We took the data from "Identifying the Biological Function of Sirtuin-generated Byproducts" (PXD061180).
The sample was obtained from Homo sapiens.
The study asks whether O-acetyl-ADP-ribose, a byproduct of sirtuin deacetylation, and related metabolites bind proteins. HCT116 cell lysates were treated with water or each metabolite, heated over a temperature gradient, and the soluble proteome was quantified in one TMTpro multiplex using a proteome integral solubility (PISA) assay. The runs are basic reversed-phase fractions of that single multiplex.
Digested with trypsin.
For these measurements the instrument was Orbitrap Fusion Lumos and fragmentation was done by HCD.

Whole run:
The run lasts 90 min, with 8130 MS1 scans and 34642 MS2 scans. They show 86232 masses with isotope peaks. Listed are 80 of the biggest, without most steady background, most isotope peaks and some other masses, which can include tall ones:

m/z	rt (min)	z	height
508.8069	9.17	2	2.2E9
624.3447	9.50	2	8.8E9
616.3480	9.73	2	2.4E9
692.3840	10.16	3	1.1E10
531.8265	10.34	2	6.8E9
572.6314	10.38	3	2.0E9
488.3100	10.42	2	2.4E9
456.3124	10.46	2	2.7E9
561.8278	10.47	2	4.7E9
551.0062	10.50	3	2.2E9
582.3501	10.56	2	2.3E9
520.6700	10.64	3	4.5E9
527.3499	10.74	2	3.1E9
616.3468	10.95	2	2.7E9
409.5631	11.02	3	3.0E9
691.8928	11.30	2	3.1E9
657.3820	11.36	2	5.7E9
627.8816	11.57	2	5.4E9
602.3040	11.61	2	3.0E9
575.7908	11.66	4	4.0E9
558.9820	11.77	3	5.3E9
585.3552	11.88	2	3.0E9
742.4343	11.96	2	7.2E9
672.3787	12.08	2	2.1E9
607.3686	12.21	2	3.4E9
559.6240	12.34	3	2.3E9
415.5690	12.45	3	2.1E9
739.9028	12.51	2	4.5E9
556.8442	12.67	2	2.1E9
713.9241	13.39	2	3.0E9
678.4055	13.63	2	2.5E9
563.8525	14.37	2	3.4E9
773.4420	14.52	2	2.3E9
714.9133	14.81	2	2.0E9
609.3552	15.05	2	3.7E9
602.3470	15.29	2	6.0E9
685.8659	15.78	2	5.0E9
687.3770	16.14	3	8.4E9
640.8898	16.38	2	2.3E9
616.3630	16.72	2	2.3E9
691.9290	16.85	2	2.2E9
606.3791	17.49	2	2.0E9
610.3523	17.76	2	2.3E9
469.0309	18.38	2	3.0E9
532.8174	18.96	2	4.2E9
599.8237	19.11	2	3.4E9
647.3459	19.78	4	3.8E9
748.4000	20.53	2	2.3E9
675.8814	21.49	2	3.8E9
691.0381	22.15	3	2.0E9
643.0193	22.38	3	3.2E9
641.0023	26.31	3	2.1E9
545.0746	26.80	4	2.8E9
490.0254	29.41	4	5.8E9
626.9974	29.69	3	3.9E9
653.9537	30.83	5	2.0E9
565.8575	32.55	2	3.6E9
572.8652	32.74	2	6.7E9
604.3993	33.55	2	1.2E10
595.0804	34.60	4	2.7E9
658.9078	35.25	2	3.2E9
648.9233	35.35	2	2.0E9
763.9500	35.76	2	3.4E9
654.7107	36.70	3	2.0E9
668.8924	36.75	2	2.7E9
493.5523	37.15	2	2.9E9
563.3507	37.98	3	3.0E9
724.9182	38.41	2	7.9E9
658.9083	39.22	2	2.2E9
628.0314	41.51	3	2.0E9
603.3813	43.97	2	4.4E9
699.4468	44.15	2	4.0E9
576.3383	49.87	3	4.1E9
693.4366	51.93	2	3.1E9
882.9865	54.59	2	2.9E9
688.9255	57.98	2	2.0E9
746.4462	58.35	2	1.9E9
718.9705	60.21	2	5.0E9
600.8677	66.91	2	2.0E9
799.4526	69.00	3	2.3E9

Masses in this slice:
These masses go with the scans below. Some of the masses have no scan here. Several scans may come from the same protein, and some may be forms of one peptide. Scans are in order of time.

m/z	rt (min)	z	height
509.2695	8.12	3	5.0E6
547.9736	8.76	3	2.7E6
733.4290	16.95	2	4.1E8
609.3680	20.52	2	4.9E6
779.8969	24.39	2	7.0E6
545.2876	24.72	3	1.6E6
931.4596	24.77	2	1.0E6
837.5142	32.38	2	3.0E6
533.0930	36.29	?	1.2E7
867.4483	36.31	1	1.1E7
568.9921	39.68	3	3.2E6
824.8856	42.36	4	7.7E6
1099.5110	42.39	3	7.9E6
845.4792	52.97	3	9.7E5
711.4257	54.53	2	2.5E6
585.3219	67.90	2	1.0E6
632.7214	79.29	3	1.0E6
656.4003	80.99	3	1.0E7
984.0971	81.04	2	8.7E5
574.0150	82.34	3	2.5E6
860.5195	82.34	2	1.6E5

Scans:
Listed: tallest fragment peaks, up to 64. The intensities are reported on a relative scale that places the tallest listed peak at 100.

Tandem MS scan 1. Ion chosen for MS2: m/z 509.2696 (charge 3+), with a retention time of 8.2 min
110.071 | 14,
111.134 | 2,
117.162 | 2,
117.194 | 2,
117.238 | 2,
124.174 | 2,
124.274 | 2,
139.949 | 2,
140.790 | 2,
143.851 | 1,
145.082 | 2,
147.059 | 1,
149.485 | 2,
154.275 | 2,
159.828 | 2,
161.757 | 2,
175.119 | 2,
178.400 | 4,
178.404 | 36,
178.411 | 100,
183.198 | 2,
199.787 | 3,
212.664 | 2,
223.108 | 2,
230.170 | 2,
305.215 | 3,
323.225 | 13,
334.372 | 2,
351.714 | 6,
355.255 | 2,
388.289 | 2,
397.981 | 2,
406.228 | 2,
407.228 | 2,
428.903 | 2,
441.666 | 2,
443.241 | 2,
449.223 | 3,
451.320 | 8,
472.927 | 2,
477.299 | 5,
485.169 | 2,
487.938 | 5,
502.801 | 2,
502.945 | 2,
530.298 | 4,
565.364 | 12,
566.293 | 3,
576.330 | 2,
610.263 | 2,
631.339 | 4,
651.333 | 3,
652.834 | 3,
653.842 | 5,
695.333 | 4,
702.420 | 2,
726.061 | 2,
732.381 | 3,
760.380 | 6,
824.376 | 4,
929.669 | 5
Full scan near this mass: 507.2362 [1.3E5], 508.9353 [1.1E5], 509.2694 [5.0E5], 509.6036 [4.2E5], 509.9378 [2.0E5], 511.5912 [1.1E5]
Candidate peptides:
1. [+304.2071]-M[+15.9949]NEEHNK[+304.2071]: 95%
Identified fragments: Imm-H (110.07) | cleaved tag (305.22) | y3^2+ (351.71) | y4-H2O^2+ (407.23) | y1 (451.32) | precursor-CH4SO^3+ (487.94) | y2 (565.36) | b2 (566.29) | b3-CH4SO (631.34) | b3 (695.33) | y3 (702.42) | b4-CH4SO (760.38) | b4 (824.38)

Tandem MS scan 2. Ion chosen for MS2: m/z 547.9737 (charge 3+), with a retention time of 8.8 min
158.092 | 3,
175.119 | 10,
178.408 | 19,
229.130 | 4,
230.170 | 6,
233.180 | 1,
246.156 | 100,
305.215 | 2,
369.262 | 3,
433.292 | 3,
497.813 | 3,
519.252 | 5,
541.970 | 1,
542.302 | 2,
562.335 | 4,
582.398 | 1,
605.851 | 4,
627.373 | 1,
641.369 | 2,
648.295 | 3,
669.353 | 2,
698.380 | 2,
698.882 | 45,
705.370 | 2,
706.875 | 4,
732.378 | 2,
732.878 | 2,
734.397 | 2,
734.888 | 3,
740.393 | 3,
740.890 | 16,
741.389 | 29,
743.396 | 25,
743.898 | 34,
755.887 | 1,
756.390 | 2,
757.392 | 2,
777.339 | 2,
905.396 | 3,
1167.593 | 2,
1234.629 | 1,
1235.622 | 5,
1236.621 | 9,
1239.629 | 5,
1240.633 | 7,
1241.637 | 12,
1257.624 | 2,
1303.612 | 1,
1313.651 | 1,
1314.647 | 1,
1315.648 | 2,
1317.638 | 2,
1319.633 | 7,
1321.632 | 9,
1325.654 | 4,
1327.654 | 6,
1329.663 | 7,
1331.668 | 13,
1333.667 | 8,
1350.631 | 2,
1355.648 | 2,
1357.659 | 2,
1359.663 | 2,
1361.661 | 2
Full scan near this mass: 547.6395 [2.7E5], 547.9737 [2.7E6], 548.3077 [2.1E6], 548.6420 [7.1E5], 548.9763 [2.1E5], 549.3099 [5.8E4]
Candidate peptides:
1. [+304.2071]-K[+304.2071]QEESADAR: 99%
Identified fragments: y1-NH3 (158.09) | y1 (175.12) | y2-NH3 (229.13) | y2 (246.16) | cleaved tag (305.22) | b1^2+ (369.26) | b2^2+ (433.29) | b3^2+ (497.81) | y5 (519.25) | precursor-H2O^3+ (541.97) | precursor-NH3^3+ (542.30) | b4^2+ (562.34) | b5^2+ (605.85) | b6^2+ (641.37) | y6 (648.30) | b7^2+ (698.88) | b8^2+ (734.40) | y7 (777.34) | y8 (905.40)

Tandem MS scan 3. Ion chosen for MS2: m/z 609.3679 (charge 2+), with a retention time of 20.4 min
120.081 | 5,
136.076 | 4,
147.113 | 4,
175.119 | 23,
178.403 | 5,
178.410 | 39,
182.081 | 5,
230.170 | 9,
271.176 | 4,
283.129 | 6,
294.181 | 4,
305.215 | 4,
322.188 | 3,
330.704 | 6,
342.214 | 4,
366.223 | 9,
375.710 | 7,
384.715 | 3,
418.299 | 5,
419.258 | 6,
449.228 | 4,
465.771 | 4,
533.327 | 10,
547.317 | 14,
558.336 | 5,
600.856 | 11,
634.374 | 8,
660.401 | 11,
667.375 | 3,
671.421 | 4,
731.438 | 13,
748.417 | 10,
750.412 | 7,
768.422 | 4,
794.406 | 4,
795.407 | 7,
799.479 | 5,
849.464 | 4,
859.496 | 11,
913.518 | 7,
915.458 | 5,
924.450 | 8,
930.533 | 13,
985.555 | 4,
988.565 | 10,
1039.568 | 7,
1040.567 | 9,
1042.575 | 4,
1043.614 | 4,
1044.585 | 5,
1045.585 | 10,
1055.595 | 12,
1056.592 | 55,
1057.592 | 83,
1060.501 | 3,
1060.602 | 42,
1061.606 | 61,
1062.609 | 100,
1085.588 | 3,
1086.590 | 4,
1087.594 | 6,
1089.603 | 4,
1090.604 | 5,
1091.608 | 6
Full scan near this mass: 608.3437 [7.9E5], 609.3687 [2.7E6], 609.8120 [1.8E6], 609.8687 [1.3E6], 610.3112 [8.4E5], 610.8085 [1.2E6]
Candidate peptides:
1. [+304.2071]-NQLAQALR: 99%
Identified fragments: y1 (175.12) | y2-NH3 (271.18) | cleaved tag (305.22) | y3-NH3 (342.21) | b1 (419.26) | b2 (547.32) | y5 (558.34) | precursor-NH3^2+ (600.86) | b3 (660.40) | y6 (671.42) | b4 (731.44) | y7 (799.48) | b5 (859.50) | b6 (930.53) | b7 (1043.61)

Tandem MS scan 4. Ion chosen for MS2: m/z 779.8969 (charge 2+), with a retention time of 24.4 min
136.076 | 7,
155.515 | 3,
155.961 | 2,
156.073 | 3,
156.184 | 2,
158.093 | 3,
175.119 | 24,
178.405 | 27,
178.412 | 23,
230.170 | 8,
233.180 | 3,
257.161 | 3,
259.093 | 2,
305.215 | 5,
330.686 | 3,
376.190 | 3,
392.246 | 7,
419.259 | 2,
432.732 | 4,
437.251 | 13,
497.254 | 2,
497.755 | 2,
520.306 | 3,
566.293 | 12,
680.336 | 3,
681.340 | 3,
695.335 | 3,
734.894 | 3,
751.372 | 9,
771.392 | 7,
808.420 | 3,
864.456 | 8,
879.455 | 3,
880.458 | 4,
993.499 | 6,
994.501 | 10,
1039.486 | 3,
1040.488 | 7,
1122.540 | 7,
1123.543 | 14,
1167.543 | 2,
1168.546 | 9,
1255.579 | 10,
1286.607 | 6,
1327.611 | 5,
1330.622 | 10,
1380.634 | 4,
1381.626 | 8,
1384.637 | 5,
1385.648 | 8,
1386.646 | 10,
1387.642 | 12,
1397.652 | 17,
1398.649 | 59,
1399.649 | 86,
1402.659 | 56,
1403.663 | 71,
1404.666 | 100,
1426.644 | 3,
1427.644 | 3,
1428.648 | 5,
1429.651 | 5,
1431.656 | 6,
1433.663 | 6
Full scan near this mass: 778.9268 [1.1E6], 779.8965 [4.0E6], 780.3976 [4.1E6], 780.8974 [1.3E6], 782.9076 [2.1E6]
Candidate peptides:
1. [+304.2071]-SQC[+57.0215]ALEEYVR: 99%
Identified fragments: Imm-Y (136.08) | y1-NH3 (158.09) | y1 (175.12) | y2-NH3 (257.16) | cleaved tag (305.22) | b1 (392.25) | y3 (437.25) | b2 (520.31) | y4 (566.29) | b3 (680.34) | y5 (695.34) | b4 (751.37) | y6 (808.42) | b5 (864.46) | y7 (879.46) | b6 (993.50) | y8 (1039.49) | b7 (1122.54) | y9 (1167.54)

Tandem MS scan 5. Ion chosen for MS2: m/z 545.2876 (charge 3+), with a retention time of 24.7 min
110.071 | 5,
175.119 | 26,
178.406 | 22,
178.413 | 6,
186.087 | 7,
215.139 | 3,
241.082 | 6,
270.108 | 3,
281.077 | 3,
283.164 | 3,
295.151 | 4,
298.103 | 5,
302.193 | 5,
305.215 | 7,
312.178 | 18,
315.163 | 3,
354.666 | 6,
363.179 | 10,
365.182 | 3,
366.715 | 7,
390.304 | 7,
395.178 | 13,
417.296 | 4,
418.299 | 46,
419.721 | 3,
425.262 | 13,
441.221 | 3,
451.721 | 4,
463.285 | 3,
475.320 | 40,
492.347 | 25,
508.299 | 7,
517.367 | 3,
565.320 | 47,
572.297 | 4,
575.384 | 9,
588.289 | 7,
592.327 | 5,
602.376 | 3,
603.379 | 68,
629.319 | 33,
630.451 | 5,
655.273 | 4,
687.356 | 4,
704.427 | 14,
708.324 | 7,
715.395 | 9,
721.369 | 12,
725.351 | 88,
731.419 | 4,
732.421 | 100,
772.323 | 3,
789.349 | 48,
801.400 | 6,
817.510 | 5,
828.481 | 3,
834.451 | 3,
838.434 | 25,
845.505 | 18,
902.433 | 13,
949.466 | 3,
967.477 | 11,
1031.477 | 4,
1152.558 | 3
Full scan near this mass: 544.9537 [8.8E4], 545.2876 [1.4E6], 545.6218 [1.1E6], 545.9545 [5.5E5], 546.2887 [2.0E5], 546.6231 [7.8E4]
Candidate peptides:
1. [+304.2071]-LGQELC[+57.0215]GM[+15.9949]LHR: 99%
Identified fragments: Imm-H (110.07) | y1 (175.12) | int GQ (186.09) | y5-CH4SO^2+ (283.16) | y2-NH3 (295.15) | cleaved tag (305.22) | y2 (312.18) | y5^2+ (315.16) | y6-CH4SO^2+ (363.18) | a1 (390.30) | y6^2+ (395.18) | b1 (418.30) | y7-CH4SO^2+ (419.72) | y3 (425.26) | y7^2+ (451.72) | b2 (475.32) | y4-CH4SO (508.30) | y5-CH4SO (565.32) | y4 (572.30) | a3 (575.38) | b3 (603.38) | y5 (629.32) | a4 (704.43) | b4-NH3 (715.40) | b10-H2O^2+ (721.37) | y6-CH4SO (725.35) | b4 (732.42) | y6-NH3 (772.32) | y6 (789.35) | a5 (817.51) | b5-NH3 (828.48) | y7-CH4SO (838.43) | b5 (845.51) | y7 (902.43) | y8-CH4SO (967.48) | y8 (1031.48) | y10-CH4SO (1152.56)

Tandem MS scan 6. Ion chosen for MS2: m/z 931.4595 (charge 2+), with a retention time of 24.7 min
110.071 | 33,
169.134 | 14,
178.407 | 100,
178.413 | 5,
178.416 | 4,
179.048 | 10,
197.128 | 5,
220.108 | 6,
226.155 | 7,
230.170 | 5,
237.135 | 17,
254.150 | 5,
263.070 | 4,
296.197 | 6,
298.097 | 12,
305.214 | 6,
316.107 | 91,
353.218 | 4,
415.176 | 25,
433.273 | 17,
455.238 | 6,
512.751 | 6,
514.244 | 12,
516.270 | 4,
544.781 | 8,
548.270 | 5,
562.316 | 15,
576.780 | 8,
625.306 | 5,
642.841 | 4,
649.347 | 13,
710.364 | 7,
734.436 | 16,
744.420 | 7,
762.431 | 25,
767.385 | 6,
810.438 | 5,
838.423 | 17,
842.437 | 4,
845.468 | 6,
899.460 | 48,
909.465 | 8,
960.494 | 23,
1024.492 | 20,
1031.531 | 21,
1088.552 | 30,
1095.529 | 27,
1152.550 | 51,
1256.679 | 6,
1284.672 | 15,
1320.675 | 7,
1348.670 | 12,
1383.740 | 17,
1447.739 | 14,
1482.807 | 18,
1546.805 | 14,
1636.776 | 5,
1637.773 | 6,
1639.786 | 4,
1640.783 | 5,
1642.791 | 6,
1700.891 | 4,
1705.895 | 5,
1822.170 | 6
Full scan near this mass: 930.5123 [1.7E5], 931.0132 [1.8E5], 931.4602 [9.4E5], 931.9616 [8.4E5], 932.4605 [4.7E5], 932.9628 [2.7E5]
Candidate peptides:
1. [+304.2071]-QESIM[+15.9949]DAGPVVVHC[+57.0215]: 99%
Identified fragments: Imm-H (110.07) | int PV-CO (169.13) | y1 (179.05) | int PV (197.13) | int VH (237.14) | int GPV (254.15) | int M[+15.9949]D (263.07) | int PVV (296.20) | y2-H2O (298.10) | cleaved tag (305.21) | y2 (316.11) | int GPVV (353.22) | y3 (415.18) | b1 (433.27) | y4 (514.24) | b2 (562.32) | b3 (649.35) | y6 (710.36) | a4 (734.44) | b4-H2O (744.42) | b4 (762.43) | y7 (767.39) | y8 (838.42) | b13^2+ (842.44) | b5-CH4SO (845.47) | precursor-CH4SO^2+ (899.46) | b5 (909.47) | b6-CH4SO (960.49) | b6 (1024.49) | b7-CH4SO (1031.53) | b8-CH4SO (1088.55) | b7 (1095.53) | b8 (1152.55) | b10-CH4SO (1284.67) | a10 (1320.68) | b10 (1348.67) | b11-CH4SO (1383.74) | b11 (1447.74) | b12-CH4SO (1482.81) | b12 (1546.81)

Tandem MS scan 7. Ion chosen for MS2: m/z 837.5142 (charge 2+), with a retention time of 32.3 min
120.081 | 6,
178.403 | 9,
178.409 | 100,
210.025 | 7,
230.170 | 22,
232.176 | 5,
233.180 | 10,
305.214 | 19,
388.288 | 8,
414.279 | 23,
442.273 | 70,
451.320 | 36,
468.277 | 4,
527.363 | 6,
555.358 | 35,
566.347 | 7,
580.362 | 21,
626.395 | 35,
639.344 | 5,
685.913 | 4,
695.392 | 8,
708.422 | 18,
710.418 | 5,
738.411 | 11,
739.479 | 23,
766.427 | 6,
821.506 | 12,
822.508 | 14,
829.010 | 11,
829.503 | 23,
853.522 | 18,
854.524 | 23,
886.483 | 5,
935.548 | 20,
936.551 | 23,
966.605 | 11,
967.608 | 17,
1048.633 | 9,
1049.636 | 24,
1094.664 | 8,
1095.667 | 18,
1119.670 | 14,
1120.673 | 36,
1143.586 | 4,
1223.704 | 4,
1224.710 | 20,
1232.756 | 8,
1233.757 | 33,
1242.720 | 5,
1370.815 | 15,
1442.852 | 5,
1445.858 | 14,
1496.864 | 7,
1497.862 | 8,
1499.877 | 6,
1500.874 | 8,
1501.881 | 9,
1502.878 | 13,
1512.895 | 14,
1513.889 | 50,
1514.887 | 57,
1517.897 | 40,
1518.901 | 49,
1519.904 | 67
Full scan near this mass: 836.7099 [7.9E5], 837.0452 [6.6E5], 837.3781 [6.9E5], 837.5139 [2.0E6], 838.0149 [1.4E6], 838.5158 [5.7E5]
Candidate peptides:
1. [+304.2071]-HLALNLQEK[+304.2071]: 99%
Identified fragments: cleaved tag (305.21) | a1 (414.28) | b1 (442.27) | y1 (451.32) | y5^2+ (468.28) | a2 (527.36) | b2 (555.36) | y2 (580.36) | b3 (626.40) | y3 (708.42) | b4 (739.48) | y4 (821.51) | b5 (853.52) | y5 (935.55) | y5 isotope (936.55) | b6 (966.61) | y6 (1048.63) | b7 (1094.66) | y7 (1119.67) | b8 (1223.70) | y8 (1232.76)

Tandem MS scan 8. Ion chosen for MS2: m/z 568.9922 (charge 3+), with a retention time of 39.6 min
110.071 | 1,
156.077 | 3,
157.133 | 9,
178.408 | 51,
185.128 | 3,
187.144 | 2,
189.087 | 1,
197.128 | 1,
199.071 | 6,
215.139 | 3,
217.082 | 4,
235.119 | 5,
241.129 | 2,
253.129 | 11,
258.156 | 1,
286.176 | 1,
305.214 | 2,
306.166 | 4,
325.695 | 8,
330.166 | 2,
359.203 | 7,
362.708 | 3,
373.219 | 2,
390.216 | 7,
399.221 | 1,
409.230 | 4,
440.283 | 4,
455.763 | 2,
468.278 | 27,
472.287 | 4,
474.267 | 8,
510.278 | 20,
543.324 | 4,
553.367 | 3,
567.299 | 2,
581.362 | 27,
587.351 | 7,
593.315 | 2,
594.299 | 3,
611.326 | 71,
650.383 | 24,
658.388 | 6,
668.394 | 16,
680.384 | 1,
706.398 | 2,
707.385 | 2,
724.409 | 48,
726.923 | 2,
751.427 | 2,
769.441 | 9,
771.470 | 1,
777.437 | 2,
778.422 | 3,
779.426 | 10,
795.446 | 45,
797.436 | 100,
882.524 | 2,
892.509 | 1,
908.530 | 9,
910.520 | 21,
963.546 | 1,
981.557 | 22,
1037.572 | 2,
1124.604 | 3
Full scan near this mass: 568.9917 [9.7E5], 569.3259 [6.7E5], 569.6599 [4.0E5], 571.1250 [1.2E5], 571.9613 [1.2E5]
Candidate peptides:
1. [+304.2071]-YISELAITTRPH: 99%
Identified fragments: Imm-H (110.07) | y1 (156.08) | int LA-CO (157.13) | int LA (185.13) | int IT-CO (187.14) | int SE-CO (189.09) | int IT-H2O (197.13) | int SE-H2O (199.07) | int IT (215.14) | int SE (217.08) | y2-H2O (235.12) | y2 (253.13) | int TR (258.16) | int AIT (286.18) | cleaved tag (305.21) | y5^2+ (306.17) | int ISE (330.17) | int TTR (359.20) | y6^2+ (362.71) | y3 (409.23) | a1 (440.28) | b1 (468.28) | int ITTR (472.29) | y4 (510.28) | a2 (553.37) | b2 (581.36) | y5-H2O (593.32) | y5-NH3 (594.30) | y5 (611.33) | b3-H2O (650.38) | b3 (668.39) | y6-H2O (706.40) | y6-NH3 (707.39) | y6 (724.41) | b10^2+ (726.92) | a4 (769.44) | y7-H2O (777.44) | y7-NH3 (778.42) | b4-H2O (779.43) | y7 (795.45) | b4 (797.44) | a5 (882.52) | b5-H2O (892.51) | y8 (908.53) | b5 (910.52) | b6-H2O (963.55) | b6 (981.56) | y9 (1037.57) | y10 (1124.60)

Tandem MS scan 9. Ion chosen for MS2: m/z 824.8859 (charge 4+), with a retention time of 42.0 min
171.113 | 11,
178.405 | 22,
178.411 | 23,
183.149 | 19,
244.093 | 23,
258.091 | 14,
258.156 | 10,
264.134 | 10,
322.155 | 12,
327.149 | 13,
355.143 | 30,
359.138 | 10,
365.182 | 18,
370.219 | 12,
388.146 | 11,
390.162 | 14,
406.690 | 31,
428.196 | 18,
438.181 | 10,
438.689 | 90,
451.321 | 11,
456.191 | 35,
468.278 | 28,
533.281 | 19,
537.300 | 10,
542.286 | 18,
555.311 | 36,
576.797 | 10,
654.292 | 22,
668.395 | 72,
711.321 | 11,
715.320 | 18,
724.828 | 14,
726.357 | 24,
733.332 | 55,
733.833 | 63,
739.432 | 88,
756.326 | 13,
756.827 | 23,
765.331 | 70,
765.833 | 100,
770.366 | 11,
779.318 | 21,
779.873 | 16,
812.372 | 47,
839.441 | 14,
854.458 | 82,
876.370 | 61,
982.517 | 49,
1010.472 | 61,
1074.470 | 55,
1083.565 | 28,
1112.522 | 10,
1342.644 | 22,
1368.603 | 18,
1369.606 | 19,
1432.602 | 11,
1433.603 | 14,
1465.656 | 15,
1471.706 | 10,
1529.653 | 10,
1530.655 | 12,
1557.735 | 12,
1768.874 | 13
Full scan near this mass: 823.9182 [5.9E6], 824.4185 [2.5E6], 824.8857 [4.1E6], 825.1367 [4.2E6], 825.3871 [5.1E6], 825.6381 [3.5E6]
Candidate peptides:
1. [+304.2071]-YSLADQTSGDQSPLPPC[+57.0215]TPTPPC[+57.0215]AEM[+15.9949]R: 99%
Identified fragments: int DQ (244.09) | int PC[+57.0215] (258.09) | y2-CH4SO (258.16) | y2 (322.16) | int PPC[+57.0215] (355.14) | int PC[+57.0215]T (359.14) | int SGDQ (388.15) | y6^2+ (390.16) | y7-CH4SO^2+ (406.69) | y7^2+ (438.69) | int PPC[+57.0215]T (456.19) | b1 (468.28) | b2-H2O (537.30) | b2 (555.31) | int PPC[+57.0215]TPT (654.29) | b3 (668.40) | y6-CH4SO (715.32) | y13-CH4SO^2+ (733.33) | y13-CH4SO^2+ isotope (733.83) | b4 (739.43) | y13-H2O^2+ (756.33) | y13-H2O^2+ isotope (756.83) | y13^2+ (765.33) | y13^2+ isotope (765.83) | y6 (779.32) | y7-CH4SO (812.37) | b5 (854.46) | y7 (876.37) | b6 (982.52) | y9-CH4SO (1010.47) | y9 (1074.47) | b7 (1083.57) | b10 (1342.64) | y12-CH4SO (1368.60) | y12-CH4SO isotope (1369.61) | y12 (1432.60) | y12 isotope (1433.60) | y13-CH4SO (1465.66) | y13 (1529.65) | y13 isotope (1530.66) | b12 (1557.74)

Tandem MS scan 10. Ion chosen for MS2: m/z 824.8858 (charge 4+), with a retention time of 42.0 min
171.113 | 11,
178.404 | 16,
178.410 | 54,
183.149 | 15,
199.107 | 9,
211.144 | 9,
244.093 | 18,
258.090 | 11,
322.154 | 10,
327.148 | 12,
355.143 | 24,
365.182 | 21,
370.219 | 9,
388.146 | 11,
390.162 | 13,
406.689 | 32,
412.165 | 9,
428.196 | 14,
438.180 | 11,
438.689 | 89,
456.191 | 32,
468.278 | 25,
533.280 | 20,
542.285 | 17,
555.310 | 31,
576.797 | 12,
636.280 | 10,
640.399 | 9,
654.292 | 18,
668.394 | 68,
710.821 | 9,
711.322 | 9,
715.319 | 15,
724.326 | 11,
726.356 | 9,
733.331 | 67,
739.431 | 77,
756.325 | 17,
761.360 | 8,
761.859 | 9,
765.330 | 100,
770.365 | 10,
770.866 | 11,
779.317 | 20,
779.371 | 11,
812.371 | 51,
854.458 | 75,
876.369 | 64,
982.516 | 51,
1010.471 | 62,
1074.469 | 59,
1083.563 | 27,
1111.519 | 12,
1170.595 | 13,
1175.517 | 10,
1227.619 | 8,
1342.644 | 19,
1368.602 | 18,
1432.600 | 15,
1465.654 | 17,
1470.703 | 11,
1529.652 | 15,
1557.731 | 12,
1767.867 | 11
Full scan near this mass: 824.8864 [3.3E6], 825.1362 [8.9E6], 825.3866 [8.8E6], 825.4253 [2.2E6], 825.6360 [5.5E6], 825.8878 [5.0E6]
The same precursor as scan 9 and at about the same time. Recurring here: that scan's y6, y6^2+, y7, y7^2+, y9, y12, y13 and y13^2+.
Candidate peptides:
1. [+304.2071]-YSLADQTSGDQSPLPPC[+57.0215]TPTPPC[+57.0215]AEM[+15.9949]R: 99%
Identified fragments: int TP-CO (171.11) | int PL-CO (183.15) | int TP (199.11) | int PL (211.14) | int DQ (244.09) | int PC[+57.0215] (258.09) | y2 (322.15) | int PPC[+57.0215] (355.14) | int SGDQ (388.15) | y6^2+ (390.16) | y7-CH4SO^2+ (406.69) | y7^2+ (438.69) | int PPC[+57.0215]T (456.19) | b1 (468.28) | b2 (555.31) | a3 (640.40) | int PPC[+57.0215]TPT (654.29) | b3 (668.39) | y6-CH4SO (715.32) | y13-CH4SO^2+ (733.33) | b4 (739.43) | y13-H2O^2+ (756.33) | y13^2+ (765.33) | y6 (779.32) | y7-CH4SO (812.37) | b5 (854.46) | y7 (876.37) | b6 (982.52) | y9-CH4SO (1010.47) | y9 (1074.47) | b7 (1083.56) | y10-CH4SO (1111.52) | b8 (1170.60) | y10 (1175.52) | b9 (1227.62) | b10 (1342.64) | y12-CH4SO (1368.60) | y12 (1432.60) | y13-CH4SO (1465.65) | b11 (1470.70) | y13 (1529.65) | b12 (1557.73) | b14 (1767.87)

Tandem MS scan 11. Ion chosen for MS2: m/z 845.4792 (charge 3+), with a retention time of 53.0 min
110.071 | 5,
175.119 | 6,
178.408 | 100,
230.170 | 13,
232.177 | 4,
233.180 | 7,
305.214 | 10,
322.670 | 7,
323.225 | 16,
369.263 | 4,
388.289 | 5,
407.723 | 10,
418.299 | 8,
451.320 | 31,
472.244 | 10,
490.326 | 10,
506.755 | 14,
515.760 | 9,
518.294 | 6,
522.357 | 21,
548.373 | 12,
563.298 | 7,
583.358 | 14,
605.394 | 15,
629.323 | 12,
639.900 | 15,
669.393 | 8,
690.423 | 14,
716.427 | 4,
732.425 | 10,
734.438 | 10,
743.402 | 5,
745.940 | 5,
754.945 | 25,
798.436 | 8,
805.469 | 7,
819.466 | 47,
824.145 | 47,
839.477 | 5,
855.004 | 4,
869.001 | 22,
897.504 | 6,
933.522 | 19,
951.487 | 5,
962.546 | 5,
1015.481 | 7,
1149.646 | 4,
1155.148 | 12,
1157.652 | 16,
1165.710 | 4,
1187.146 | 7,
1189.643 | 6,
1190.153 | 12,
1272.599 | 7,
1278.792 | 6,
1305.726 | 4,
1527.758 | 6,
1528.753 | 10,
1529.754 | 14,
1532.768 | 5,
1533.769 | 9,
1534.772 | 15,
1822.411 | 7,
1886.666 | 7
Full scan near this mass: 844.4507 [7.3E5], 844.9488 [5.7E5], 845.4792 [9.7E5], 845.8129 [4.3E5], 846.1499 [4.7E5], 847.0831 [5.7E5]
Candidate peptides:
1. [+304.2071]-K[+304.2071]LEGELTEEVEM[+15.9949]AK[+304.2071]: 99%
Identified fragments: cleaved tag (305.21) | b1^2+ (369.26) | y1 (451.32) | b3^2+ (490.33) | y2 (522.36) | b5^2+ (583.36) | y3-CH4SO (605.39) | b6^2+ (639.90) | y3 (669.39) | b7^2+ (690.42) | y4-CH4SO (734.44) | b8-H2O^2+ (745.94) | b8^2+ (754.95) | y4 (798.44) | b9^2+ (819.47) | precursor-CH4SO^3+ (824.15) | precursor-H2O^3+ (839.48) | b10^2+ (869.00) | y5 (897.50) | b11^2+ (933.52) | y6-CH4SO (962.55) | b5 (1165.71) | b6 (1278.79) | y9-CH4SO (1305.73)

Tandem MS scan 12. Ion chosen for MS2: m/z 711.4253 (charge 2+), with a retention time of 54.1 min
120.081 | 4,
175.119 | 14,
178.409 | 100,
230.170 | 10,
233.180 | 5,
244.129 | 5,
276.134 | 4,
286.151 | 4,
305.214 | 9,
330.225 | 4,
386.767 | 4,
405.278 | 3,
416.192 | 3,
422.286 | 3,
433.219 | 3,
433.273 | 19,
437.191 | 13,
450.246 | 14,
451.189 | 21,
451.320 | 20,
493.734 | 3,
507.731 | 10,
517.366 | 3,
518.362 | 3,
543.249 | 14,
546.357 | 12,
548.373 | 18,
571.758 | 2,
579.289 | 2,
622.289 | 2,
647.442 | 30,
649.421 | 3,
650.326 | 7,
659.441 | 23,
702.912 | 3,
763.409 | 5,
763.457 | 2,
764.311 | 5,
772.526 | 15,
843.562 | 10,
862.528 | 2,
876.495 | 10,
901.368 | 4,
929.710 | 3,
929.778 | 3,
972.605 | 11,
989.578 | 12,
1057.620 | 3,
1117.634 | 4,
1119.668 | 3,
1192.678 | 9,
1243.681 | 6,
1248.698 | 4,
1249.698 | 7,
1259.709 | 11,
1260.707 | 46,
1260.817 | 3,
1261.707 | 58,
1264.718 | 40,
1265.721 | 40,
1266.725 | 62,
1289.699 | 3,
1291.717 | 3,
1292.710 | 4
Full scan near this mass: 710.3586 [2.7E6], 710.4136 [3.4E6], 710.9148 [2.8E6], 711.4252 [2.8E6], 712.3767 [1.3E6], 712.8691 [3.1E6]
Candidate peptides:
1. [+304.2071]-QILIAEFQR: 99%
Identified fragments: Imm-F (120.08) | y1 (175.12) | y2-NH3 (286.15) | cleaved tag (305.21) | a1 (405.28) | y3-NH3 (433.22) | b1 (433.27) | y3 (450.25) | a2 (518.36) | b2 (546.36) | y4 (579.29) | y5 (650.33) | b3 (659.44) | precursor-NH3^2+ (702.91) | y6 (763.41) | b4 (772.53) | b5 (843.56) | y7 (876.50) | b6 (972.61) | y8 (989.58) | b7 (1119.67)

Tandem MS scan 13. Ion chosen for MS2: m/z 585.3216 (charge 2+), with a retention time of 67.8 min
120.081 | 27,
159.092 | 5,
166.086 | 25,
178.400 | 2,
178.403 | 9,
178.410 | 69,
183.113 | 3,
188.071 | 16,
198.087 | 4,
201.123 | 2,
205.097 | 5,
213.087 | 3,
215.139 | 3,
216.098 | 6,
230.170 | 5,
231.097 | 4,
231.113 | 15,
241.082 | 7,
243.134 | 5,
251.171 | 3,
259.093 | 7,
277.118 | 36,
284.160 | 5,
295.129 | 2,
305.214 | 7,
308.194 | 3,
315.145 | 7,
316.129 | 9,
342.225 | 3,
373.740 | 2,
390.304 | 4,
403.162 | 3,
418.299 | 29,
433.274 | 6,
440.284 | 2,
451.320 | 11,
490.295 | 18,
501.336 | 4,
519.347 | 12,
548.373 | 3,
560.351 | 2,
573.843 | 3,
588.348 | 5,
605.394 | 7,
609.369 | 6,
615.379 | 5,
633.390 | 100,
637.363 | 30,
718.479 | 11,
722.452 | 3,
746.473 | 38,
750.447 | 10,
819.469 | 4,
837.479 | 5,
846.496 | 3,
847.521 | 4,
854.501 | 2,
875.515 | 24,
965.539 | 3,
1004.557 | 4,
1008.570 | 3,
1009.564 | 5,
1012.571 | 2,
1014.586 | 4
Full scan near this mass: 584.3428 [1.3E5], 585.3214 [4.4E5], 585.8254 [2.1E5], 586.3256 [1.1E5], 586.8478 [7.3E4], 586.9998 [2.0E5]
Candidate peptides:
1. [+304.2071]-LTNLEEF: 99%
Identified fragments: Imm-F (120.08) | y1 (166.09) | int TN-H2O (198.09) | int LE-CO (215.14) | int TN (216.10) | int EE-CO (231.10) | int EE-H2O (241.08) | int LE (243.13) | int EE (259.09) | y2-H2O (277.12) | y2 (295.13) | cleaved tag (305.21) | a1 (390.30) | b1 (418.30) | b2-H2O (501.34) | b2 (519.35) | a3 (605.39) | b3-H2O (615.38) | b3 (633.39) | a4 (718.48) | b4 (746.47) | a5 (847.52) | b5 (875.52) | b6 (1004.56)

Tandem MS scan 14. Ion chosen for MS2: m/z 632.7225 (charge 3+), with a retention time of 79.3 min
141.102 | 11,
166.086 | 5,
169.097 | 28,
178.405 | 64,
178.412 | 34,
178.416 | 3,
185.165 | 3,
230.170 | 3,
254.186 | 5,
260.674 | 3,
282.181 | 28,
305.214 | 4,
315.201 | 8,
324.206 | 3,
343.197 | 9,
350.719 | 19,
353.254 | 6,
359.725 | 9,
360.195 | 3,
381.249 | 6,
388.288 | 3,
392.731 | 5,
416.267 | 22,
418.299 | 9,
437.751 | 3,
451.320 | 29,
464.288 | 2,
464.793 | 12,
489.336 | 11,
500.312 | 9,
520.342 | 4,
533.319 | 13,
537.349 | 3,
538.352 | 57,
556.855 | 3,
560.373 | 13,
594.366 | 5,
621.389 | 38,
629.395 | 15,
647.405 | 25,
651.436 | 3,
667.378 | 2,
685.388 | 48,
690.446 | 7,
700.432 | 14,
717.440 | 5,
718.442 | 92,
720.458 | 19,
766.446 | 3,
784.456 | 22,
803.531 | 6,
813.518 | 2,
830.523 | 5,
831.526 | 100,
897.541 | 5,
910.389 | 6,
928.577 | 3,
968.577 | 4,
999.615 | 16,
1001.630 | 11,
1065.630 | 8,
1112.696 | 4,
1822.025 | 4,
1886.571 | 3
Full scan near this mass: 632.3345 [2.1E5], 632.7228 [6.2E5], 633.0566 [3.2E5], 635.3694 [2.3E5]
Candidate peptides:
1. [+304.2071]-LAASALPALVM[+15.9949]SK[+304.2071]: 99%
Identified fragments: int PA-CO (141.10) | int PA (169.10) | y2-H2O^2+ (260.67) | int ALP (282.18) | cleaved tag (305.21) | y3^2+ (343.20) | int LVM[+15.9949] (360.20) | int PALV (381.25) | y4^2+ (392.73) | b1 (418.30) | y1 (451.32) | b2 (489.34) | y2-H2O (520.34) | y7^2+ (533.32) | y2 (538.35) | b3 (560.37) | y3-CH4SO (621.39) | b4-H2O (629.40) | b4 (647.41) | y3-H2O (667.38) | y3 (685.39) | a5 (690.45) | b5-H2O (700.43) | b5 (718.44) | y4-CH4SO (720.46) | y4-H2O (766.45) | y4 (784.46) | a6 (803.53) | b6-H2O (813.52) | b6 (831.53) | y5 (897.54) | b7 (928.58) | y6 (968.58) | b8 (999.62) | y7-CH4SO (1001.63) | y7 (1065.63) | b9 (1112.70)

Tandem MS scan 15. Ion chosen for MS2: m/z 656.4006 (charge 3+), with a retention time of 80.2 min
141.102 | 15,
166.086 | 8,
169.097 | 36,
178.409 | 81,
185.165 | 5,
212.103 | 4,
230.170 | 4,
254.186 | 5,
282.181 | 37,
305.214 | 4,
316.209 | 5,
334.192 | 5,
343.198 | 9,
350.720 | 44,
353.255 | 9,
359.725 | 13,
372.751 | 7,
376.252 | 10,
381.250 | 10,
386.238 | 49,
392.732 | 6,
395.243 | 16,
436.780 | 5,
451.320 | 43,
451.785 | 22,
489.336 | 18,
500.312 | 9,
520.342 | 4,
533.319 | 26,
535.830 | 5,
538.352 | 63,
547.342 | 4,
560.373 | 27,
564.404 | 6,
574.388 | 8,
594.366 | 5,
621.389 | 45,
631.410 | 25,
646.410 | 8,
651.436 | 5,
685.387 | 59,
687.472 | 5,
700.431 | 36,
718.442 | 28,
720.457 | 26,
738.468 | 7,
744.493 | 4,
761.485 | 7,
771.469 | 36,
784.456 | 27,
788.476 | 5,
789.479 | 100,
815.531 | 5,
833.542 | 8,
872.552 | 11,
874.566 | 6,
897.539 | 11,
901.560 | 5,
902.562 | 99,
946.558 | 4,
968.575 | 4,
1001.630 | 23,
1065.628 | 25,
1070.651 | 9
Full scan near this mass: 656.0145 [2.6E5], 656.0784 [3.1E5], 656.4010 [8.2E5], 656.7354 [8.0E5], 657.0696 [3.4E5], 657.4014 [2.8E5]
Against scan 14, the neutral mass is about 71.03 Da heavier. Shared peaks include that scan's y3, y3^2+, y4, y4^2+, y5, y6, y7 and y7^2+. Moved by the same mass: that scan's b1 to 489.34 (b2 here), b2 to 560.37 (b3 here), b3 to 631.41 (b4 here), b4 to 718.44 (b5 here), b5 to 789.48 (b6 here).
Candidate peptides:
1. [+304.2071]-ALAASALPALVM[+15.9949]SK[+304.2071]: 99%
Identified fragments: int PA-CO (141.10) | int PA (169.10) | int ALP (282.18) | cleaved tag (305.21) | y3-H2O^2+ (334.19) | y3^2+ (343.20) | b1 (376.25) | int PALV (381.25) | y4^2+ (392.73) | y1 (451.32) | b2 (489.34) | y2-H2O (520.34) | y7^2+ (533.32) | y2 (538.35) | b3 (560.37) | y3-CH4SO (621.39) | b4 (631.41) | y3 (685.39) | b5-H2O (700.43) | b5 (718.44) | y4-CH4SO (720.46) | a6 (761.49) | b6-H2O (771.47) | y4 (784.46) | b6 (789.48) | y5-CH4SO (833.54) | a7 (874.57) | y5 (897.54) | b7 (902.56) | y6 (968.58) | y7-CH4SO (1001.63) | y7 (1065.63) | b9 (1070.65)

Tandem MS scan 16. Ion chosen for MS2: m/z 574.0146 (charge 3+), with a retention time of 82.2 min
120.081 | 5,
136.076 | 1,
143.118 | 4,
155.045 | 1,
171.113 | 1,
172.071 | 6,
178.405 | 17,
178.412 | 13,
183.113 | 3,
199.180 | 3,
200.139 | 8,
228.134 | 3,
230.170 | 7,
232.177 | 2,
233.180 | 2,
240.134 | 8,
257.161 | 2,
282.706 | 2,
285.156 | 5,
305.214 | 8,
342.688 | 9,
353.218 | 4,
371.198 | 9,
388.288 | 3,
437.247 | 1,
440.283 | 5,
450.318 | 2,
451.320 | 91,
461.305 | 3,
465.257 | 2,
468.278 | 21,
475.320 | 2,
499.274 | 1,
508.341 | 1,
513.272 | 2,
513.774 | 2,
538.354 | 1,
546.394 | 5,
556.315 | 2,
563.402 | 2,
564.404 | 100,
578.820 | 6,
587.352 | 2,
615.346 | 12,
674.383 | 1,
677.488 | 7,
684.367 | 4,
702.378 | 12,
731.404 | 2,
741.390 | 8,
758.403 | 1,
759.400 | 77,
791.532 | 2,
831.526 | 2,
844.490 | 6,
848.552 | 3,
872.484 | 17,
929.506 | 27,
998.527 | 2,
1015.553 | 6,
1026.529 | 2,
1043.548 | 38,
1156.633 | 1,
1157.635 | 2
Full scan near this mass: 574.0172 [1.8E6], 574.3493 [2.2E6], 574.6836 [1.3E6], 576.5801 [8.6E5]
Candidate peptides:
1. [+304.2071]-YFSGLGNIIK[+304.2071]: 99%
Identified fragments: Imm-F (120.08) | Imm-Y (136.08) | int GL-CO (143.12) | int GL (171.11) | int GN (172.07) | int NI-CO (200.14) | int NI (228.13) | y2^2+ (282.71) | int LGN (285.16) | cleaved tag (305.21) | a1 (440.28) | y1 (451.32) | b1 (468.28) | y2-H2O (546.39) | y2 (564.40) | a2 (587.35) | b2 (615.35) | a3 (674.38) | y3 (677.49) | b3-H2O (684.37) | b3 (702.38) | a4 (731.40) | b4-H2O (741.39) | b4 (759.40) | y4 (791.53) | y5-NH3 (831.53) | a5 (844.49) | y5 (848.55) | b5 (872.48) | b6 (929.51) | a7 (1015.55) | b7-NH3 (1026.53) | b7 (1043.55) | b8 (1156.63) | b8 isotope (1157.64)

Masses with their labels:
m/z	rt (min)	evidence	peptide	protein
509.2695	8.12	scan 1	[+304.2071]-M[+15.9949]NEEHNK[+304.2071]	PPFIA1 (or a close relative)
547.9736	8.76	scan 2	[+304.2071]-K[+304.2071]QEESADAR	FLII
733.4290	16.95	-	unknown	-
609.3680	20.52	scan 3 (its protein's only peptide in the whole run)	[+304.2071]-NQLAQALR	SMG8 (rests on one peptide)
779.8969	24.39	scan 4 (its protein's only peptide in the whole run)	[+304.2071]-SQC[+57.0215]ALEEYVR	NR2F2 (or a close relative) (rests on one peptide)
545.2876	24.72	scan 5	[+304.2071]-LGQELC[+57.0215]GM[+15.9949]LHR	FLII
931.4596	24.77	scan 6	[+304.2071]-QESIM[+15.9949]DAGPVVVHC[+57.0215]	PTPN11
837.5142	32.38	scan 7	[+304.2071]-HLALNLQEK[+304.2071]	SMC1A
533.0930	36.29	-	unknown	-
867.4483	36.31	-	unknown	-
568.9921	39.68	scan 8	[+304.2071]-YISELAITTRPH	USP9X
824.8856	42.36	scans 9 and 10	[+304.2071]-YSLADQTSGDQSPLPPC[+57.0215]TPTPPC[+57.0215]AEM[+15.9949]R	PTPN11
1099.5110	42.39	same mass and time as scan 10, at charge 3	[+304.2071]-YSLADQTSGDQSPLPPC[+57.0215]TPTPPC[+57.0215]AEM[+15.9949]R	PTPN11
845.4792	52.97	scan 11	[+304.2071]-K[+304.2071]LEGELTEEVEM[+15.9949]AK[+304.2071]	SMC1A
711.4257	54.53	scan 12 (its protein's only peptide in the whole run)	[+304.2071]-QILIAEFQR	HDAC4 (rests on one peptide)
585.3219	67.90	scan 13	[+304.2071]-LTNLEEF	FLII
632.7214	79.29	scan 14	[+304.2071]-LAASALPALVM[+15.9949]SK[+304.2071]	RPL4
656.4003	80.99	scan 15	[+304.2071]-ALAASALPALVM[+15.9949]SK[+304.2071]	RPL4
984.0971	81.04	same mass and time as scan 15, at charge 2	[+304.2071]-ALAASALPALVM[+15.9949]SK[+304.2071]	RPL4
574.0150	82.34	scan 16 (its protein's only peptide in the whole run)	[+304.2071]-YFSGLGNIIK[+304.2071]	NEIL2 (rests on one peptide)
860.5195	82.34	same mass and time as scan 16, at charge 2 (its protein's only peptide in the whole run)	[+304.2071]-YFSGLGNIIK[+304.2071]	NEIL2 (rests on one peptide)

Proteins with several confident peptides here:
- Scans 2, 5 and 13: 3 peptides of Protein flightless-1 homolog (FLII, Q13045). These scans cover residues 316-322, 459-467 and 803-813 of its 1269 residues.
- Scans 6, 9 and 10: 2 peptides of Tyrosine-protein phosphatase non-receptor type 11 (PTPN11, Q06124). These scans cover residues 446-459 and 547-573 of its 593 residues.
- Scans 7 and 11: 2 peptides of Structural maintenance of chromosomes protein 1A (SMC1A, Q14683). These scans cover residues 454-467 and 726-734 of its 1233 residues.
- Scans 14 and 15: 2 peptides of Large ribosomal subunit protein uL4 (RPL4, P36578). These scans cover residues 127-140 of its 427 residues.